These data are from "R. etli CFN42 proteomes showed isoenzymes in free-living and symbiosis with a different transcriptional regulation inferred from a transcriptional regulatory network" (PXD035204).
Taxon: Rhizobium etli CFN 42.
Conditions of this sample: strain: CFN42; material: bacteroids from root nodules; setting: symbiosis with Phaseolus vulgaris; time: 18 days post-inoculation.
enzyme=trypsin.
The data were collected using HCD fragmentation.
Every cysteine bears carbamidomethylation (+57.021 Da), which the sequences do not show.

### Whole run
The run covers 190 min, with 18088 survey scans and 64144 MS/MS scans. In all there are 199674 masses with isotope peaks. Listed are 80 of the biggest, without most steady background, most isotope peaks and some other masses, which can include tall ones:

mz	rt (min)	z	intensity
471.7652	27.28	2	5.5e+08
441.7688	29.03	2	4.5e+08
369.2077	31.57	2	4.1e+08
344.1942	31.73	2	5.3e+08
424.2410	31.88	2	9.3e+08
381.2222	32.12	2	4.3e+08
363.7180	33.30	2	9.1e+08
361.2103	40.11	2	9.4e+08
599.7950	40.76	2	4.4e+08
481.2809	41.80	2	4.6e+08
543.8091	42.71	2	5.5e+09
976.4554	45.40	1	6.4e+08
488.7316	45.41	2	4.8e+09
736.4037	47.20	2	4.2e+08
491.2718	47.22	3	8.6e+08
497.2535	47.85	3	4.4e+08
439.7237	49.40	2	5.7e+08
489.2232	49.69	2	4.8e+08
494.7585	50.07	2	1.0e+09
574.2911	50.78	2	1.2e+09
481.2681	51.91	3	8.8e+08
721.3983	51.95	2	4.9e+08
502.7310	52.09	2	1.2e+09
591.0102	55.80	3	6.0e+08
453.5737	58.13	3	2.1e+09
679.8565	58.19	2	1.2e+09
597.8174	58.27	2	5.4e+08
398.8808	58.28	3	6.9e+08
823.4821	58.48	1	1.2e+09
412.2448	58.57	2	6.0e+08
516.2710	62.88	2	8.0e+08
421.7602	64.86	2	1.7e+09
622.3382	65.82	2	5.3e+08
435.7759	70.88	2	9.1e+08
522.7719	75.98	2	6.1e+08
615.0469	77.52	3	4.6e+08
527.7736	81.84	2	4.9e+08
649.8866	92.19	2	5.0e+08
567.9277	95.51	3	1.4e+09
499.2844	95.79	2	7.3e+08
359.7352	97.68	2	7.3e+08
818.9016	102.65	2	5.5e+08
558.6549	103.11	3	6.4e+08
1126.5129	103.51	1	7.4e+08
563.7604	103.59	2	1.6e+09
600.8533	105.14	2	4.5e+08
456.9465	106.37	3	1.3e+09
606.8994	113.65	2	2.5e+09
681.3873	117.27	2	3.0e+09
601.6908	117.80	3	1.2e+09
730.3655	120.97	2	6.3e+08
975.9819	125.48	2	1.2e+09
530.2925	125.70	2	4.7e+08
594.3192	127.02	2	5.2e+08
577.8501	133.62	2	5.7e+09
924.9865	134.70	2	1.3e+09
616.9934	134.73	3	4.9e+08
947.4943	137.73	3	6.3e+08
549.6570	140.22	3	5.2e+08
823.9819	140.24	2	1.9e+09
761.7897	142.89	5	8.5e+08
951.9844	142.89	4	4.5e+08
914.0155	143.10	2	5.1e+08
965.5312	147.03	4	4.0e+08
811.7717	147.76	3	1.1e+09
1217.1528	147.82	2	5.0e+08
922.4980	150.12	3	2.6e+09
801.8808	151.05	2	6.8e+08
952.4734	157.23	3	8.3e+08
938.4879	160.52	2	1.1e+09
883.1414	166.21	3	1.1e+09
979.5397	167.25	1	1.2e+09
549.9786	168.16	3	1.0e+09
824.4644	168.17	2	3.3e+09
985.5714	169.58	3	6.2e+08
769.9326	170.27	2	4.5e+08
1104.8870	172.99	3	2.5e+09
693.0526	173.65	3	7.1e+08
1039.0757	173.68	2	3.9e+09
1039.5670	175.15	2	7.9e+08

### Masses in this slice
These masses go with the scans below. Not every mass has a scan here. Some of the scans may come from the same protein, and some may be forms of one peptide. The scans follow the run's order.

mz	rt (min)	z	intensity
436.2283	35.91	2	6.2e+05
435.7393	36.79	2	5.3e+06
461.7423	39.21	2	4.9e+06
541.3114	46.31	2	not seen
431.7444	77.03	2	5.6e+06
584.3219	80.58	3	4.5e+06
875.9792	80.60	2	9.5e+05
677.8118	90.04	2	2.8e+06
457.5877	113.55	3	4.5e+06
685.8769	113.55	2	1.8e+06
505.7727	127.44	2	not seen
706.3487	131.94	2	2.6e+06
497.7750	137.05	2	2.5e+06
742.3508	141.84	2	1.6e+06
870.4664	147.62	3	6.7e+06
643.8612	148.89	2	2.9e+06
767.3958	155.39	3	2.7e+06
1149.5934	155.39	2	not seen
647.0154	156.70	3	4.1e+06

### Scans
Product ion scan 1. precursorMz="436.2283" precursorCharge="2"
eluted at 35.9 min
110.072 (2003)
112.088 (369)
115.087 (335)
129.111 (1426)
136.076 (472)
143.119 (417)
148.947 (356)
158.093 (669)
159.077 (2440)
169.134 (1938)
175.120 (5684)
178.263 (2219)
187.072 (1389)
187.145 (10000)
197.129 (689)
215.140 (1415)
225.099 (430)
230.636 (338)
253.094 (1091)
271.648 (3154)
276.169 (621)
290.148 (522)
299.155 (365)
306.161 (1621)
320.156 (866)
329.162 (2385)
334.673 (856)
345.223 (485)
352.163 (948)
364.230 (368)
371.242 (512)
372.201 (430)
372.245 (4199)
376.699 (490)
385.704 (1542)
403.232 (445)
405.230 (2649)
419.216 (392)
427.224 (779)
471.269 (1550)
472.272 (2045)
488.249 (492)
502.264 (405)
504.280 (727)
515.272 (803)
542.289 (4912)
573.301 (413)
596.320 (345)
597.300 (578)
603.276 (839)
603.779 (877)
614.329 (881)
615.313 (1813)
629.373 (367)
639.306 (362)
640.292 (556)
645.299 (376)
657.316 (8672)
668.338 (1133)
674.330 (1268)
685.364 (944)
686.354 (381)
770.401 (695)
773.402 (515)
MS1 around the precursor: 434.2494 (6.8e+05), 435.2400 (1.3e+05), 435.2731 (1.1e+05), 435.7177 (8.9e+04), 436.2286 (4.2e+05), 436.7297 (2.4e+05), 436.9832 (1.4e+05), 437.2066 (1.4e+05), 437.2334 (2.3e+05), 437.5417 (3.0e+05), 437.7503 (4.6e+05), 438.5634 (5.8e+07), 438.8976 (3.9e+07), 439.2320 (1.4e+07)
Peak labels:
Imm-H 110.072
Imm-R-NH3 112.088
y1-NH3+ 158.093
y1+ 175.120
a2+ 187.145
b2-H2O+ 197.129
b2+ 215.140
internal DH-CO 225.099
internal DH 253.094
y4++ 271.648
y2+ 306.161
y5-H2O++ 320.156
y5++ 329.162
internal DHV 352.163
y6-H2O++ 376.699
y6++ 385.704
y3+ 405.230
prec-H2O++ 427.224
y4+ 542.289
y5-H2O+ 639.306
y5-NH3+ 640.292
y5+ 657.316
y6+ 770.401
Candidate: TLDHVMR
Confidence: 0.99
Other possibilities: n/a
Source protein: Cation transport ATPase protein (fixIf, Q2JYE6)

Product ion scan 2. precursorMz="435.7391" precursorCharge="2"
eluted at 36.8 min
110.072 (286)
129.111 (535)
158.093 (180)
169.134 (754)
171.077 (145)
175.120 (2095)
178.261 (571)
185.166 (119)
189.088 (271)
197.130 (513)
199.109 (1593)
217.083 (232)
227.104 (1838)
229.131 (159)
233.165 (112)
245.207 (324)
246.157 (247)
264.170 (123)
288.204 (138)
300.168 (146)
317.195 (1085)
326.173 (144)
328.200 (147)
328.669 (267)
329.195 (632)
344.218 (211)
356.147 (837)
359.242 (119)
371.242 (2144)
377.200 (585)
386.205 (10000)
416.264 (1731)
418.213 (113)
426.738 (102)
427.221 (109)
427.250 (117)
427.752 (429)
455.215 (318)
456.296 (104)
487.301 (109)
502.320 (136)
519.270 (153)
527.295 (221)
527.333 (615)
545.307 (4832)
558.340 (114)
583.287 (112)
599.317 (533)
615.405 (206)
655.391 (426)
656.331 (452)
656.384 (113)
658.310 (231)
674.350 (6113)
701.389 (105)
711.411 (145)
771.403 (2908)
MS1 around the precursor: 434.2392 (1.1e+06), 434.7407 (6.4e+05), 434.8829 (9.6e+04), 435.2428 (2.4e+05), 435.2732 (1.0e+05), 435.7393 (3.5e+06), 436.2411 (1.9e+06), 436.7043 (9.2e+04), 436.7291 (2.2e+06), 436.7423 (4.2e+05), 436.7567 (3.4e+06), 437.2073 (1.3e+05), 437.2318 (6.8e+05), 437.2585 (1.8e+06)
Peak labels:
y1-NH3+ 158.093
a2+ 169.134
y1+ 175.120
b2+ 197.130
internal PE-CO 199.109
internal PE 227.104
y2-NH3+ 229.131
y2+ 246.157
y3-NH3+ 300.168
y3+ 317.195
b3+ 326.173
internal PEE 356.147
y7-H2O++ 377.200
y7++ 386.205
y4+ 416.264
prec-H2O++ 426.738
a4+ 427.221
b4+ 455.215
y5-H2O+ 527.295
y5+ 545.307
y6+ 674.350
y7+ 771.403
Candidate: VPEEVAAR
Confidence: 0.99
Other possibilities: n/a
Source protein: Replication-associated recombination protein A (RHE_CH01708, Q2K9I3)

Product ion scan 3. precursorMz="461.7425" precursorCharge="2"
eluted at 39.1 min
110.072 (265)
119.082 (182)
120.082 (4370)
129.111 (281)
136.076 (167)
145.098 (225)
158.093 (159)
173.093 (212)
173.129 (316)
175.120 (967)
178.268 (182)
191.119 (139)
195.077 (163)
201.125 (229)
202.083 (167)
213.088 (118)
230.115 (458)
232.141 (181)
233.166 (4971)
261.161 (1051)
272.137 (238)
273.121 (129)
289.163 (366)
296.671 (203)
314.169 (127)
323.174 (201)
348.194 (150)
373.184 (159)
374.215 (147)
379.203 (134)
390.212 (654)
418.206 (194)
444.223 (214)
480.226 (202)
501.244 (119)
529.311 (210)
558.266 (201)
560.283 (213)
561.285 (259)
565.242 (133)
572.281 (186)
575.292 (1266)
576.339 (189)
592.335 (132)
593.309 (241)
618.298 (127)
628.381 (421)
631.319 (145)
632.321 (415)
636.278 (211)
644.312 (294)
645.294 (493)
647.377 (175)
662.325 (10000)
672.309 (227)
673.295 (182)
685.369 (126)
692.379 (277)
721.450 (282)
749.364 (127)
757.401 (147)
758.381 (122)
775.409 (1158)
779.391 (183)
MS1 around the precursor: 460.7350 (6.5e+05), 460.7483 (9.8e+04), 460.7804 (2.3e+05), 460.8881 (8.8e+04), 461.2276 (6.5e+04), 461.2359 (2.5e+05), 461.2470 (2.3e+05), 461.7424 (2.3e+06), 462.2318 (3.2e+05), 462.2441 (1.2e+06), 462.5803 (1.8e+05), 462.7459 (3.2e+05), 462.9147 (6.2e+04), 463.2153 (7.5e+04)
Peak labels:
Imm-F 120.082
internal AT-CO 145.098
y1-NH3+ 158.093
internal AT 173.093
internal LS-CO 173.129
y1+ 175.120
internal LS 201.125
internal SN 202.083
a2+ 233.166
b2+ 261.161
y2-NH3+ 272.137
internal SNA 273.121
y2+ 289.163
b3+ 348.194
y3-NH3+ 373.184
y7-H2O++ 379.203
y3+ 390.212
b4-H2O+ 444.223
y5-NH3+ 558.266
y5+ 575.292
y6-H2O+ 644.312
y6-NH3+ 645.294
y6+ 662.325
y7-H2O+ 757.401
y7-NH3+ 758.381
y7+ 775.409
Candidate: FLSNATNR
Confidence: 0.99
Other possibilities: n/a
Source protein: Transcriptional regulator MraZ (mraZ, Q2K6B2)

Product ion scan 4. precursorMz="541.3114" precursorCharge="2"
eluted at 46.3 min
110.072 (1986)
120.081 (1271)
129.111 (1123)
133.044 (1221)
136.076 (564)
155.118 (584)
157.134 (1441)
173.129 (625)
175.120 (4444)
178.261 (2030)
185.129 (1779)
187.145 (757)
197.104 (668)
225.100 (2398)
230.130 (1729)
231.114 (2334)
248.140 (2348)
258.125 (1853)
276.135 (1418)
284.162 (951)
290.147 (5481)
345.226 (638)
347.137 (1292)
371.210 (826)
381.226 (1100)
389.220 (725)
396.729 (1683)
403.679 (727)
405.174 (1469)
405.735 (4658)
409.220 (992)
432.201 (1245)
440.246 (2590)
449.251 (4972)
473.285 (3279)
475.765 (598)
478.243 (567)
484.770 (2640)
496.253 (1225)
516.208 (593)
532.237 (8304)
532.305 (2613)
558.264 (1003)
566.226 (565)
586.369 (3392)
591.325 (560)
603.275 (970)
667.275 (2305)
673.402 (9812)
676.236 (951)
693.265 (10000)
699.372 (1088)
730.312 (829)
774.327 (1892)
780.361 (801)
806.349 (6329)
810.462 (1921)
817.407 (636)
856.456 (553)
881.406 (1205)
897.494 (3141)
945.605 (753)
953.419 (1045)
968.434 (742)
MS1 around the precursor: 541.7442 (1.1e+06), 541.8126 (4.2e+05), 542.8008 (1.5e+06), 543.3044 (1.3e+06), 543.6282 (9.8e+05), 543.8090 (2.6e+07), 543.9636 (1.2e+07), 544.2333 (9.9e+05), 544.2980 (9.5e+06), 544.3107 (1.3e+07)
Peak labels:
Imm-H 110.072
a2+ 157.134
y1+ 175.120
b2+ 185.129
internal SH-CO 197.104
internal SH 225.100
y3+ 345.226
a4+ 381.226
y8-H2O++ 396.729
y8++ 405.735
b4+ 409.220
y9-H2O++ 440.246
y9++ 449.251
y5+ 473.285
y10-H2O++ 475.765
b5-H2O+ 478.243
y10++ 484.770
b5+ 496.253
prec-H2O++ 532.305
y6+ 586.369
b6-H2O+ 591.325
y7+ 673.402
y8+ 810.462
y9+ 897.494
Candidate: LASHSLGAGLR
Confidence: 0.99
Other possibilities: n/a
Source protein: Cation transport ATPase protein (fixIf, Q2JYE6)
Likely also present: QFICQDDR (2+), giving b2+ 276.135, y2+ 290.147, b3+ 389.220, y3+ 405.174, y5+ 693.265, y6+ 806.349, y7+ 953.419

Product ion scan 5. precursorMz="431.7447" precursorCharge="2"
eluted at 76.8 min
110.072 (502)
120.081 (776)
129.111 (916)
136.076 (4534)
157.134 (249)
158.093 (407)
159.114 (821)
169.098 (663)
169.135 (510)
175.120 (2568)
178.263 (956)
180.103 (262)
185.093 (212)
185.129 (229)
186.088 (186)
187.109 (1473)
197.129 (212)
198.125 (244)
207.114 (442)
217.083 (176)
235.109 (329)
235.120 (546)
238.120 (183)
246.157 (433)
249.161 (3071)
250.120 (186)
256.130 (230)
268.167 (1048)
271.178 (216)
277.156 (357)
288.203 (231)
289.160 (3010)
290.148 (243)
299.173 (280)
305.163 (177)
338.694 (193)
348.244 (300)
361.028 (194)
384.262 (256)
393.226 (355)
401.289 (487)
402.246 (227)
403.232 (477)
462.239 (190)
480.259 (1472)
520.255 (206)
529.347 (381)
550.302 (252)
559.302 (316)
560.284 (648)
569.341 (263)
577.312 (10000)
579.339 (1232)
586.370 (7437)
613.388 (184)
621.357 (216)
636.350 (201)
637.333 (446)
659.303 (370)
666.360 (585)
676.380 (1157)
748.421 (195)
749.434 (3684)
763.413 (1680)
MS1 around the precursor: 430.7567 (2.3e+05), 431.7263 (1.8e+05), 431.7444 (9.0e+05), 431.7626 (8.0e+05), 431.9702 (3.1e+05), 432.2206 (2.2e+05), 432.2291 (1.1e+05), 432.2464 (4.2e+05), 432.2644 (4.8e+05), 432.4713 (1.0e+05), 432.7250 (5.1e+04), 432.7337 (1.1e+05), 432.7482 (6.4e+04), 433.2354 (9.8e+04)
Peak labels:
Imm-F 120.081
y1-NH3+ 158.093
a2+ 159.114
b2-H2O+ 169.098
internal VP-CO 169.135
y1+ 175.120
internal PS 185.093
b2+ 187.109
internal VP 197.129
internal PSA-H2O 238.120
internal PSA 256.130
b3-H2O+ 268.167
y5++ 289.160
y2-NH3+ 305.163
y6++ 338.694
y3+ 393.226
y4+ 480.259
y5-H2O+ 559.302
y5-NH3+ 560.284
y5+ 577.312
y6+ 676.380
y7+ 763.413
Candidate: VSVPSAFR
Confidence: 0.99
Other possibilities: n/a
Source protein: Transcriptional regulator MraZ (mraZ, Q2K6B2)

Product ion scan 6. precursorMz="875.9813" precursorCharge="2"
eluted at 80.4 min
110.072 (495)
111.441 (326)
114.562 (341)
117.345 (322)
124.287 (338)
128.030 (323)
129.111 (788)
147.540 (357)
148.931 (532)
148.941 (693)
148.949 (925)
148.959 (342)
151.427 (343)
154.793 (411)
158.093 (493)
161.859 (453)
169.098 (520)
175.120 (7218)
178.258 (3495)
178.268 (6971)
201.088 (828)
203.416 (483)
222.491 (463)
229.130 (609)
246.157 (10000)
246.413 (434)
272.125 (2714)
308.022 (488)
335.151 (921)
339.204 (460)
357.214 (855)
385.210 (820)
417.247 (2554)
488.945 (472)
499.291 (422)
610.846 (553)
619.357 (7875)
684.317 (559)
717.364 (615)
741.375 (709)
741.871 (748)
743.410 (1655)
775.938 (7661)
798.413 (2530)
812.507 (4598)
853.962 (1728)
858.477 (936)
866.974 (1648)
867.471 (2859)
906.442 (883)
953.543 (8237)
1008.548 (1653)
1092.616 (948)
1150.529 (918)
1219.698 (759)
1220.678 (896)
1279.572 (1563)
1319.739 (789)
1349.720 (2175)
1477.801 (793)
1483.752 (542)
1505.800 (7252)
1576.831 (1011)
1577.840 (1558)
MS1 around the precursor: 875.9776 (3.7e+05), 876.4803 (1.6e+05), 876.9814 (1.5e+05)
Peak labels:
y1-NH3+ 158.093
y1+ 175.120
b2+ 201.088
y2-NH3+ 229.130
y2+ 246.157
b3+ 272.125
a4+ 357.214
b4+ 385.210
y11-NH3++ 610.846
y11++ 619.357
y7+ 743.410
y14++ 775.938
b7+ 798.413
prec-H2O++ 866.974
prec-NH3++ 867.471
y9+ 953.543
b9+ 1008.548
y10-NH3+ 1092.616
y11-H2O+ 1219.698
y11-NH3+ 1220.678
b12+ 1319.739
y12-NH3+ 1349.720
a14+ 1477.801
b14+ 1505.800
b15+ 1576.831
b15+ M+1 1577.840
Candidate: AEAIEQRPLPLTGEAR
Confidence: 0.99
Other possibilities: n/a
Source protein: Replication-associated recombination protein A (RHE_CH01708, Q2K9I3)

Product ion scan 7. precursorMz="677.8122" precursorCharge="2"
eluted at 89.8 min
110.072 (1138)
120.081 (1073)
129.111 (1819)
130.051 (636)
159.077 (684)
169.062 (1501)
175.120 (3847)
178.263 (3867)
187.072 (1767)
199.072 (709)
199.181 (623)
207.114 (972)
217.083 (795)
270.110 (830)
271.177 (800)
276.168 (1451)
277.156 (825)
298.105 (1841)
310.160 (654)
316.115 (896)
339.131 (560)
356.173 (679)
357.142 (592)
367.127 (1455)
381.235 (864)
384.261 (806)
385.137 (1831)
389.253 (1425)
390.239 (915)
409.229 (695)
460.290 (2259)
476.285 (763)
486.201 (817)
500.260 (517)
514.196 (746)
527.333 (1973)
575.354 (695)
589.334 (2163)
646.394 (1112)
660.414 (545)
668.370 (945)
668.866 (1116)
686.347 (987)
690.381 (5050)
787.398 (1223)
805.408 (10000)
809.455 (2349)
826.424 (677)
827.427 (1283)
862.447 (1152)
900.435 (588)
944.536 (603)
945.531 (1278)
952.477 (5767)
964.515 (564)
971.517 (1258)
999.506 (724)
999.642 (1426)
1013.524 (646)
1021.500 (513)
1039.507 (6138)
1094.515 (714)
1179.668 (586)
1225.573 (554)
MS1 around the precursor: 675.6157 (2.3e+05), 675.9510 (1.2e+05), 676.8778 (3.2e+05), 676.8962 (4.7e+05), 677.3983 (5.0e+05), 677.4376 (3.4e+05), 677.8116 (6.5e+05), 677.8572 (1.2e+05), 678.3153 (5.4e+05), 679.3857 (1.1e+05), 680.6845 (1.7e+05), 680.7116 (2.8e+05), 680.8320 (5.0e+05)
Peak labels:
Imm-F 120.081
a2+ 159.077
b2-H2O+ 169.062
y1+ 175.120
b2+ 187.072
internal ES-H2O 199.072
internal ES 217.083
y2+ 276.168
b3-H2O+ 298.105
b3+ 316.115
b4-H2O+ 385.137
y3+ 389.253
y4+ 460.290
y5+ 589.334
y6+ 690.381
y7-H2O+ 787.398
y7+ 805.408
y8+ 952.477
y9-H2O+ 1021.500
y9+ 1039.507
y11+ 1225.573
Candidate: EGESFDTEALTR
Confidence: 0.99
Other possibilities: n/a
Source protein: Replication-associated recombination protein A (RHE_CH01708, Q2K9I3)

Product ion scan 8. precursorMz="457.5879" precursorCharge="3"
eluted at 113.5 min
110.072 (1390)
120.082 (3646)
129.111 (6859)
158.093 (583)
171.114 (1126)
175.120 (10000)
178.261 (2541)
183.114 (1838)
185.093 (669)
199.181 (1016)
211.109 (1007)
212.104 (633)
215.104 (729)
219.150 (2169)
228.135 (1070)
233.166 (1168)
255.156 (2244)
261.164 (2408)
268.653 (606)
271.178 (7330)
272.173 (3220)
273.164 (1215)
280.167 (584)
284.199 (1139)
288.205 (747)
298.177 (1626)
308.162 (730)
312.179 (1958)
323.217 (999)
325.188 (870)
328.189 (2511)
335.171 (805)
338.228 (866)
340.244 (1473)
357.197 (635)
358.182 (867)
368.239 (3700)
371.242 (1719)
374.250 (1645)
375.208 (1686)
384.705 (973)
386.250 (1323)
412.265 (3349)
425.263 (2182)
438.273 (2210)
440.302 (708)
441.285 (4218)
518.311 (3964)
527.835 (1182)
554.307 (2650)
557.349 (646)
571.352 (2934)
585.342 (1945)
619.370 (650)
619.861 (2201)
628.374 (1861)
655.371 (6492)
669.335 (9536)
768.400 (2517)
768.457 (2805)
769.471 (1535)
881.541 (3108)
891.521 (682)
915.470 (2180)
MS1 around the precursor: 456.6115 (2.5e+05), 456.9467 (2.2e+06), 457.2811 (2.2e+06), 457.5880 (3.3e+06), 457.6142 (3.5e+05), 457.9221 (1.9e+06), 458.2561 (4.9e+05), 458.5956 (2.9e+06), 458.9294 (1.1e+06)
Peak labels:
Imm-H 110.072
Imm-F 120.082
y1-NH3+ 158.093
y1+ 175.120
b2-H2O+ 212.104
y4-H2O++ 268.653
y2+ 312.179
b3-H2O+ 325.188
y5++ 335.171
y6++ 384.705
y3+ 425.263
b4-H2O+ 438.273
y4+ 554.307
b5-H2O+ 585.342
y5+ 669.335
y6+ 768.400
y7+ 915.470
Candidate: QTLLFVDEIHR
Confidence: 0.99
Other possibilities: n/a
Source protein: Replication-associated recombination protein A (RHE_CH01708, Q2K9I3)

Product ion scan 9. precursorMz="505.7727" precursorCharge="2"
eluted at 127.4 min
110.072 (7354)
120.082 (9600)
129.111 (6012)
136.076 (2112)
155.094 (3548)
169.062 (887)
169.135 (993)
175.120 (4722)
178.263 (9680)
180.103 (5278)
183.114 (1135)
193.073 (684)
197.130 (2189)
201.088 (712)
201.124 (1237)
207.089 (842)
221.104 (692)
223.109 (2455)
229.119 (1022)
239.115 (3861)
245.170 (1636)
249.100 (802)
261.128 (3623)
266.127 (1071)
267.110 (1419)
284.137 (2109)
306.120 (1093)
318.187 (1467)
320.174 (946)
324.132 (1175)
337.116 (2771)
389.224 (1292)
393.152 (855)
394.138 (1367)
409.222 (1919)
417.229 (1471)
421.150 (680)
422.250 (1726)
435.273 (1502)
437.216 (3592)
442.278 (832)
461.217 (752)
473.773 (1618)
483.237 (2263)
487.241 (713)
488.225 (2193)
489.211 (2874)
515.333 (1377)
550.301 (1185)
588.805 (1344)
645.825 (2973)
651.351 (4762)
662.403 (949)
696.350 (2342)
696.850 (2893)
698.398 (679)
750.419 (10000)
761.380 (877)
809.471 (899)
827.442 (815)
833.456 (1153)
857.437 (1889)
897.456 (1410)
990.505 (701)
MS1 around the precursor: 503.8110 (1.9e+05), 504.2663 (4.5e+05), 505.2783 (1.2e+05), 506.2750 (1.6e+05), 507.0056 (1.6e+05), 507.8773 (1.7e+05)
Peak labels:
Imm-F 120.082
y1+ 175.120
b2-CH4SO+ 197.130
b2+ 261.128
y3+ 435.273
prec-CH4SO++ 473.773
y4+ 550.301
y5+ 651.351
y6+ 750.419
y7-CH4SO+ 833.456
y7+ 897.456
Candidate: LM(ox)VTDFIR
Confidence: 0.99
Other possibilities: n/a
Source protein: Transcriptional regulator MraZ (mraZ, Q2K6B2)

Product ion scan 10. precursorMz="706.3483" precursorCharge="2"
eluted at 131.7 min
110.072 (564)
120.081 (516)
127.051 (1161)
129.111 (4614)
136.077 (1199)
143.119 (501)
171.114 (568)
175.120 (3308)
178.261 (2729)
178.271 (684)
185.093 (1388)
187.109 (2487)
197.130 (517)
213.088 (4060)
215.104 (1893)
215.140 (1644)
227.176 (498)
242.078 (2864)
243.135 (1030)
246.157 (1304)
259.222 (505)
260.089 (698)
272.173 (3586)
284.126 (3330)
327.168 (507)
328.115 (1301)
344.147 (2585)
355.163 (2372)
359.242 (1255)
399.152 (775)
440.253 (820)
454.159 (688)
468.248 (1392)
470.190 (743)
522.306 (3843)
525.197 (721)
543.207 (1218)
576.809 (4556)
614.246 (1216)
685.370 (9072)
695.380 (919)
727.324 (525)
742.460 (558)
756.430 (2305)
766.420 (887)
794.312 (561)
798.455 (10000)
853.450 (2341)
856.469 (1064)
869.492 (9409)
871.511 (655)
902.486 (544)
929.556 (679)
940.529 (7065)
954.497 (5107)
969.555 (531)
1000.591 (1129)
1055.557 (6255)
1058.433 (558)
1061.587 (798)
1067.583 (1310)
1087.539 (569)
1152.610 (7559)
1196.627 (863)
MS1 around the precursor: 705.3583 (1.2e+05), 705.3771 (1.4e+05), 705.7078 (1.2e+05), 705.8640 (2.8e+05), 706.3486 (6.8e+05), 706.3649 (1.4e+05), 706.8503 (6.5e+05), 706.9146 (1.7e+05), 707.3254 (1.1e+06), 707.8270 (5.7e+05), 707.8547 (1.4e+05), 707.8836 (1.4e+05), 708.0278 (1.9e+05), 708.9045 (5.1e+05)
Peak labels:
b2-H2O+ 127.051
Imm-Y 136.077
y1+ 175.120
internal DP-CO 185.093
internal DP 213.088
b3-H2O+ 242.078
y2+ 246.157
b3+ 260.089
internal PDA 284.126
internal DPD 328.115
internal PDAA 355.163
y3+ 359.242
internal DPDA 399.152
b5-H2O+ 454.159
internal PDAAL 468.248
y4+ 522.306
b6-H2O+ 525.197
b6+ 543.207
y10++ 576.809
b7+ 614.246
y5+ 685.370
b8+ 727.324
y6+ 798.455
y7+ 869.492
y8+ 940.529
y9+ 1055.557
y10+ 1152.610
Candidate: GSDPDAALYYLAR
Confidence: 0.99
Other possibilities: n/a
Source protein: Replication-associated recombination protein A (RHE_CH01708, Q2K9I3)

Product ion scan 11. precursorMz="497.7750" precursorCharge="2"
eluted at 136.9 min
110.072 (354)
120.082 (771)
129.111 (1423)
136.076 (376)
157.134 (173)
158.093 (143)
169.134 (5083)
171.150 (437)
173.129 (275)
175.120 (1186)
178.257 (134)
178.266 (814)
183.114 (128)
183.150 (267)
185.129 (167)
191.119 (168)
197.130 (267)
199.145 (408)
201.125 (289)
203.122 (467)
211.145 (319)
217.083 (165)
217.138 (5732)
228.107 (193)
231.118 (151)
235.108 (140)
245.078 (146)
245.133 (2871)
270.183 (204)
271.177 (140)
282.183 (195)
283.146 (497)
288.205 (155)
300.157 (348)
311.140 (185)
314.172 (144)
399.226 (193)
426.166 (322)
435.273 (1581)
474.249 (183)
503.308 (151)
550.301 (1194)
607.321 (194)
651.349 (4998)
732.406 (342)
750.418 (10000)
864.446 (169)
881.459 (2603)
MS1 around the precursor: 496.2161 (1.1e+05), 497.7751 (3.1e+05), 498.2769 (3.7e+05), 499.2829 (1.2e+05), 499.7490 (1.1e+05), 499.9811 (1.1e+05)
Compared with scan 9, the neutral mass is about 16.00 Da lighter. The peaks in common include that scan's y1+, y3+, y4+, y5+ and y6+. Moved by the same mass: that scan's b2+ to 245.133, y7+ to 881.459.
Peak labels:
Imm-F 120.082
y1-NH3+ 158.093
internal VT-CO 173.129
y1+ 175.120
internal VT-H2O 183.114
internal VT 201.125
internal MV-CO 203.122
internal TD 217.083
a2+ 217.138
internal MV 231.118
b2+ 245.133
y2-NH3+ 271.177
y2+ 288.205
y3+ 435.273
y4+ 550.301
y5+ 651.349
y6-H2O+ 732.406
y6+ 750.418
y7+ 881.459
Candidate: LMVTDFIR
Confidence: 0.99
Other possibilities: n/a
Source protein: Transcriptional regulator MraZ (mraZ, Q2K6B2)

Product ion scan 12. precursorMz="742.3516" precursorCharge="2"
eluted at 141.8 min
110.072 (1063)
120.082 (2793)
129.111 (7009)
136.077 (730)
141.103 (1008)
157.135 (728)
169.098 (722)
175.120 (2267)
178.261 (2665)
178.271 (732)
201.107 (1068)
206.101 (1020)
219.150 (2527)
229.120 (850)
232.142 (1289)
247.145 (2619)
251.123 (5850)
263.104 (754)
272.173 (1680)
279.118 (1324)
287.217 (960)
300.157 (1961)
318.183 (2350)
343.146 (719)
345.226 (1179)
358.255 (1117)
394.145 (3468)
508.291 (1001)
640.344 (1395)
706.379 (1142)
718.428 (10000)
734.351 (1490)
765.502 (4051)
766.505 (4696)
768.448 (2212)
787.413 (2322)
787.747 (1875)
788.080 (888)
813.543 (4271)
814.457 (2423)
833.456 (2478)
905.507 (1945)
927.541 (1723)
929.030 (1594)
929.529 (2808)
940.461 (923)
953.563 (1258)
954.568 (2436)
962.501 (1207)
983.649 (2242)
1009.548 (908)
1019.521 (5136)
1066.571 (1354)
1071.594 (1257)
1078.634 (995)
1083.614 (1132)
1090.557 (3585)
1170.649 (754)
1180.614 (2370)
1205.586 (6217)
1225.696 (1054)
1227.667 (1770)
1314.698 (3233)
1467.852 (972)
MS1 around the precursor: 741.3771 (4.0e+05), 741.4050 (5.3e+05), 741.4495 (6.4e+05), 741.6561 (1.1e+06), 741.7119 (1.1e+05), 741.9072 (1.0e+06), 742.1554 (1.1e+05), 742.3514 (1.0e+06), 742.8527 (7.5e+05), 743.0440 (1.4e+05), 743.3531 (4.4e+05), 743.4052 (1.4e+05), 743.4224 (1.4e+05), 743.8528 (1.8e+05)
Peak labels:
Imm-F 120.082
Imm-Y 136.077
y1+ 175.120
y2+ 232.142
a2+ 251.123
b2+ 279.118
y3+ 345.226
b3+ 394.145
y4+ 508.291
y6+ 718.428
y7+ 833.456
y8+ 962.501
y9+ 1019.521
y10+ 1090.557
y11+ 1205.586
Candidate: MFDAGEDPLYLGR
Confidence: 0.99
Other possibilities: n/a
Source protein: Replication-associated recombination protein A (RHE_CH01708, Q2K9I3)

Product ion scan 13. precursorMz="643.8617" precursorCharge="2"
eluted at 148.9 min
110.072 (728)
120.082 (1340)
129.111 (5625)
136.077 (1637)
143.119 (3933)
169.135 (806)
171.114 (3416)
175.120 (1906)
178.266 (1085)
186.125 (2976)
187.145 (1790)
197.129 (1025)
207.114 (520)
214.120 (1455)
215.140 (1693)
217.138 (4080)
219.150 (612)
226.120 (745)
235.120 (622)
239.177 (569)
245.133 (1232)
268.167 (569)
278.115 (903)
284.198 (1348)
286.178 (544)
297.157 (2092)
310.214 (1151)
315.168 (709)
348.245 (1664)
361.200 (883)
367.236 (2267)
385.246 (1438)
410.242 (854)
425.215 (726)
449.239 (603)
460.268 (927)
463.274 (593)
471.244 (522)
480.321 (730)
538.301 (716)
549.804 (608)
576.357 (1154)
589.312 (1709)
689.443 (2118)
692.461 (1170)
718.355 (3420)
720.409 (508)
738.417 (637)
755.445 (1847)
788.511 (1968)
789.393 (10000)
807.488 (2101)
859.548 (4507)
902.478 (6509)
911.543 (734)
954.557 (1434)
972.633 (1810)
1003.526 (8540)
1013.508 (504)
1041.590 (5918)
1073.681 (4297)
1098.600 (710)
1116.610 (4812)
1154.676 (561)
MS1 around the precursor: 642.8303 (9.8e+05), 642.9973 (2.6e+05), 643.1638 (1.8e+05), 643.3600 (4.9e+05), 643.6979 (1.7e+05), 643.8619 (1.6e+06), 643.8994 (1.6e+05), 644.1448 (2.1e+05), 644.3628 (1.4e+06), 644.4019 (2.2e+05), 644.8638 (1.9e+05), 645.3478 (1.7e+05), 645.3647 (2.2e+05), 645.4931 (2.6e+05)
Peak labels:
a2+ 143.119
b2+ 171.114
y1+ 175.120
internal LT-CO 187.145
internal LT-H2O 197.129
internal LT 215.140
internal TLA-H2O 268.167
b3+ 284.198
internal TLA 286.178
y2+ 361.200
b4-H2O+ 367.236
b4+ 385.246
y3+ 460.268
b5-H2O+ 480.321
y9-H2O++ 549.804
y4+ 589.312
y5+ 718.355
y6+ 789.393
y7+ 902.478
y8+ 1003.526
y9-H2O+ 1098.600
y9+ 1116.610
Candidate: AVLTLAEEVWR
Confidence: 0.99
Other possibilities: n/a
Source protein: Replication-associated recombination protein A (RHE_CH01708, Q2K9I3)

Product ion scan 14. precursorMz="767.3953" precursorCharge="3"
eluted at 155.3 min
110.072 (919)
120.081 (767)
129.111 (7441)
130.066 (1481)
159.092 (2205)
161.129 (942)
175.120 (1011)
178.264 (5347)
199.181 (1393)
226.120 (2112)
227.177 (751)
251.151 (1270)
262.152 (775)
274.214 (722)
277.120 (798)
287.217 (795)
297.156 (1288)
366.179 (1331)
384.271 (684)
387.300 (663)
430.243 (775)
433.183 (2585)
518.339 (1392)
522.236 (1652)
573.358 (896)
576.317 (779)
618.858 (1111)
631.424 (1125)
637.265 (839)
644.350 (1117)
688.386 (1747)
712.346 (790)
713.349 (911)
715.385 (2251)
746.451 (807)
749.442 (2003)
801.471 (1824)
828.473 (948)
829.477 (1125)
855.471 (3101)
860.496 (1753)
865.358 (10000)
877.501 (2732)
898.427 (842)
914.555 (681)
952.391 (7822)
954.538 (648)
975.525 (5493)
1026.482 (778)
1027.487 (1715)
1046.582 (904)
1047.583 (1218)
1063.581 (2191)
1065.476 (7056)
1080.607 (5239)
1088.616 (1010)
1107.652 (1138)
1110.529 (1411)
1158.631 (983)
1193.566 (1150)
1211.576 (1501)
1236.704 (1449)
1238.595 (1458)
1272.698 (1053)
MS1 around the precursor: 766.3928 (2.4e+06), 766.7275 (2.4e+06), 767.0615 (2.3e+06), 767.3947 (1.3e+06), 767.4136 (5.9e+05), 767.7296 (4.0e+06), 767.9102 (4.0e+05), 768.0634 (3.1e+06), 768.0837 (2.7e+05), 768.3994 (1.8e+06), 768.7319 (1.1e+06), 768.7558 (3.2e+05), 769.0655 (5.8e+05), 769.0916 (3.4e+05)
Peak labels:
Imm-H 110.072
Imm-F 120.081
Imm-W 159.092
y1+ 175.120
y6+ 644.350
b6+ 712.346
b6+ M+1 713.349
y7+ 715.385
y8+ 828.473
y8+ M+1 829.477
b7+ 898.427
b8+ 1026.482
b8+ M+1 1027.487
y10+ 1046.582
y10+ M+1 1047.583
Candidate: ADHFQLWQPQAFLAAQAQAR at M+3
Confidence: 0.90
Other possibilities: n/a
Source protein: Transcriptional regulator MraZ (mraZ, Q2K6B2)

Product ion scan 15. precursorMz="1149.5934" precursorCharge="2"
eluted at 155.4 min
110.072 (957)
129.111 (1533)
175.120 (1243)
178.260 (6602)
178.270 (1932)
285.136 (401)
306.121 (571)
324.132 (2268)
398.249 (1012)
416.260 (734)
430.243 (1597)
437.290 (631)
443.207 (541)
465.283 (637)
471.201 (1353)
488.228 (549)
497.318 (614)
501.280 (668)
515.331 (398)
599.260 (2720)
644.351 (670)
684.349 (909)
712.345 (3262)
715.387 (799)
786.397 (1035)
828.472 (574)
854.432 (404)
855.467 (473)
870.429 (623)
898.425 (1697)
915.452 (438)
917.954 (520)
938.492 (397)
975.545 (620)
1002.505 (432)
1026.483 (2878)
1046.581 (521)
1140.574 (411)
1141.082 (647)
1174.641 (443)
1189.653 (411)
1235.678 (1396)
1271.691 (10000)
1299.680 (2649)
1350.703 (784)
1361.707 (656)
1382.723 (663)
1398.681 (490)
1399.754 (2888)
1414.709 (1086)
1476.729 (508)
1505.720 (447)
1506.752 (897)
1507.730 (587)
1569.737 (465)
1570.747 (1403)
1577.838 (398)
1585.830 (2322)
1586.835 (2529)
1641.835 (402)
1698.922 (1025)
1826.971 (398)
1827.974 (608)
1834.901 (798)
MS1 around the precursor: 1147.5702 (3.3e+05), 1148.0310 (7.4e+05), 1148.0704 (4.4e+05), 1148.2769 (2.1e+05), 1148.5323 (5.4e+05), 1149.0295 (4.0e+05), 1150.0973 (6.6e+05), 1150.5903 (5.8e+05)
Peak labels:
Imm-H 110.072
y1+ 175.120
internal HF 285.136
b3-H2O+ 306.121
b3+ 324.132
a4+ 443.207
b4+ 471.201
b5+ 599.260
y6+ 644.351
a6+ 684.349
b6+ 712.345
y7+ 715.387
y8+ 828.472
a7+ 870.429
b7+ 898.425
b16-H2O++ 917.954
y9+ 975.545
b8+ 1026.483
y10+ 1046.581
prec-NH3++ 1140.574
prec-NH3++ M+1 1141.082
y11+ 1174.641
y12+ 1271.691
y13-NH3+ 1382.723
y13+ 1399.754
y14+ 1585.830
y14+ M+1 1586.835
y15+ 1698.922
y16+ 1826.971
y16+ M+1 1827.974
b16-H2O+ 1834.901
Candidate: ADHFQLWQPQAFLAAQAQAR at M+1
Confidence: 0.99
Other possibilities: n/a
Source protein: Transcriptional regulator MraZ (mraZ, Q2K6B2)

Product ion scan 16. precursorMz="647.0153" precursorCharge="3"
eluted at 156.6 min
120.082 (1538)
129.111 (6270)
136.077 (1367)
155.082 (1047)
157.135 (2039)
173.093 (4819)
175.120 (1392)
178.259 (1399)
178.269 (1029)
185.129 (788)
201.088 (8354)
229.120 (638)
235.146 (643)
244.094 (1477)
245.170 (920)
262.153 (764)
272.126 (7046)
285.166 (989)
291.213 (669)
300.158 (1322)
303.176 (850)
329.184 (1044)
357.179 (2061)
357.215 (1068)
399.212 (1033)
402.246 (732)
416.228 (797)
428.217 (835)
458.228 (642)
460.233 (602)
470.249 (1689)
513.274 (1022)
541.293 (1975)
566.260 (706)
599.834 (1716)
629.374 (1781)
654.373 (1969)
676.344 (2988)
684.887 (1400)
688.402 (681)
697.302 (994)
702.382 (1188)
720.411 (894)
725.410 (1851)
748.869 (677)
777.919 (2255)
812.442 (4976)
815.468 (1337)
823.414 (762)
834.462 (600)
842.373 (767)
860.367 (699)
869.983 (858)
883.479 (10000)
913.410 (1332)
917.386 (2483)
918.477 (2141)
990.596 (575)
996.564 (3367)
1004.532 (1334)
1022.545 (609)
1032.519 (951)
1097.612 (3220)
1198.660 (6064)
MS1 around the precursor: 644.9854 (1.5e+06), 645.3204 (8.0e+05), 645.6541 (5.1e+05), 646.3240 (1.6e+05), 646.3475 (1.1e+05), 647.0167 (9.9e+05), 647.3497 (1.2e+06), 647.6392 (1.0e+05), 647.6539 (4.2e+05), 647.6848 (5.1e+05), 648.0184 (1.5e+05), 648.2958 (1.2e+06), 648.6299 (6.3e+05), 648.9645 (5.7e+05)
Peak labels:
internal AI-CO 157.135
a2+ 173.093
y1+ 175.120
internal AI 185.129
b2+ 201.088
internal ID 229.120
internal DAG 244.094
y2+ 262.153
b3+ 272.126
internal AID 300.158
internal IDAG 357.179
y3+ 399.212
y4+ 470.249
y12++ 599.834
y6+ 654.373
y14++ 684.887
y15++ 720.411
y7+ 725.410
y16++ 777.919
y8+ 812.442
y17++ 834.462
y18++ 869.983
y9+ 883.479
y10+ 996.564
y11+ 1097.612
y12+ 1198.660
Candidate: AEAIDAGITTIASALAAHSR
Confidence: 0.99
Other possibilities: n/a
Source protein: Cation transport ATPase protein (fixIf, Q2JYE6)

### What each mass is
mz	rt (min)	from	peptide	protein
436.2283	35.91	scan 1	TLDHVMR	fixIf
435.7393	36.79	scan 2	VPEEVAAR	Replication-associated recombination protein A (Q2K9I3)
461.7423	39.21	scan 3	FLSNATNR	mraZ
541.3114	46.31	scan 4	LASHSLGAGLR	fixIf
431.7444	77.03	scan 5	VSVPSAFR	mraZ
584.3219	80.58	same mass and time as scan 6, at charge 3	AEAIEQRPLPLTGEAR	Replication-associated recombination protein A (Q2K9I3)
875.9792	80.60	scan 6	AEAIEQRPLPLTGEAR	Replication-associated recombination protein A (Q2K9I3)
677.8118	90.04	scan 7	EGESFDTEALTR	Replication-associated recombination protein A (Q2K9I3)
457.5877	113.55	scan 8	QTLLFVDEIHR	Replication-associated recombination protein A (Q2K9I3)
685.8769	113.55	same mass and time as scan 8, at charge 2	QTLLFVDEIHR	Replication-associated recombination protein A (Q2K9I3)
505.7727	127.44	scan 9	LM(ox)VTDFIR	mraZ
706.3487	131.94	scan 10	GSDPDAALYYLAR	Replication-associated recombination protein A (Q2K9I3)
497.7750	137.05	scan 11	LMVTDFIR	mraZ
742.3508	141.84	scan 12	MFDAGEDPLYLGR	Replication-associated recombination protein A (Q2K9I3)
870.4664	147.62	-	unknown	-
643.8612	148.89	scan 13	AVLTLAEEVWR	Replication-associated recombination protein A (Q2K9I3)
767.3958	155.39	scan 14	ADHFQLWQPQAFLAAQAQAR at M+3	mraZ
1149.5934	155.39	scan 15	ADHFQLWQPQAFLAAQAQAR at M+1	mraZ
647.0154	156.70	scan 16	AEAIDAGITTIASALAAHSR	fixIf

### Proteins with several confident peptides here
- Scans 1, 4 and 16: 3 peptides of Cation transport ATPase protein (fixIf, Q2JYE6). These scans cover residues 26-36, 232-238 and 468-487 of its 761 residues.
- Scans 2, 6, 7, 8, 10, 12 and 13: 7 peptides of Replication-associated recombination protein A (RHE_CH01708, Q2K9I3). These scans cover residues 10-17, 111-121, 181-196, 209-219, 223-234 and 263-288 of its 438 residues.
- Scans 3, 5, 9, 11, 14 and 15: 4 peptides of Transcriptional regulator MraZ (mraZ, Q2K6B2). These scans cover residues 68-75, 82-89, 158-165 and 180-199 of its 209 residues.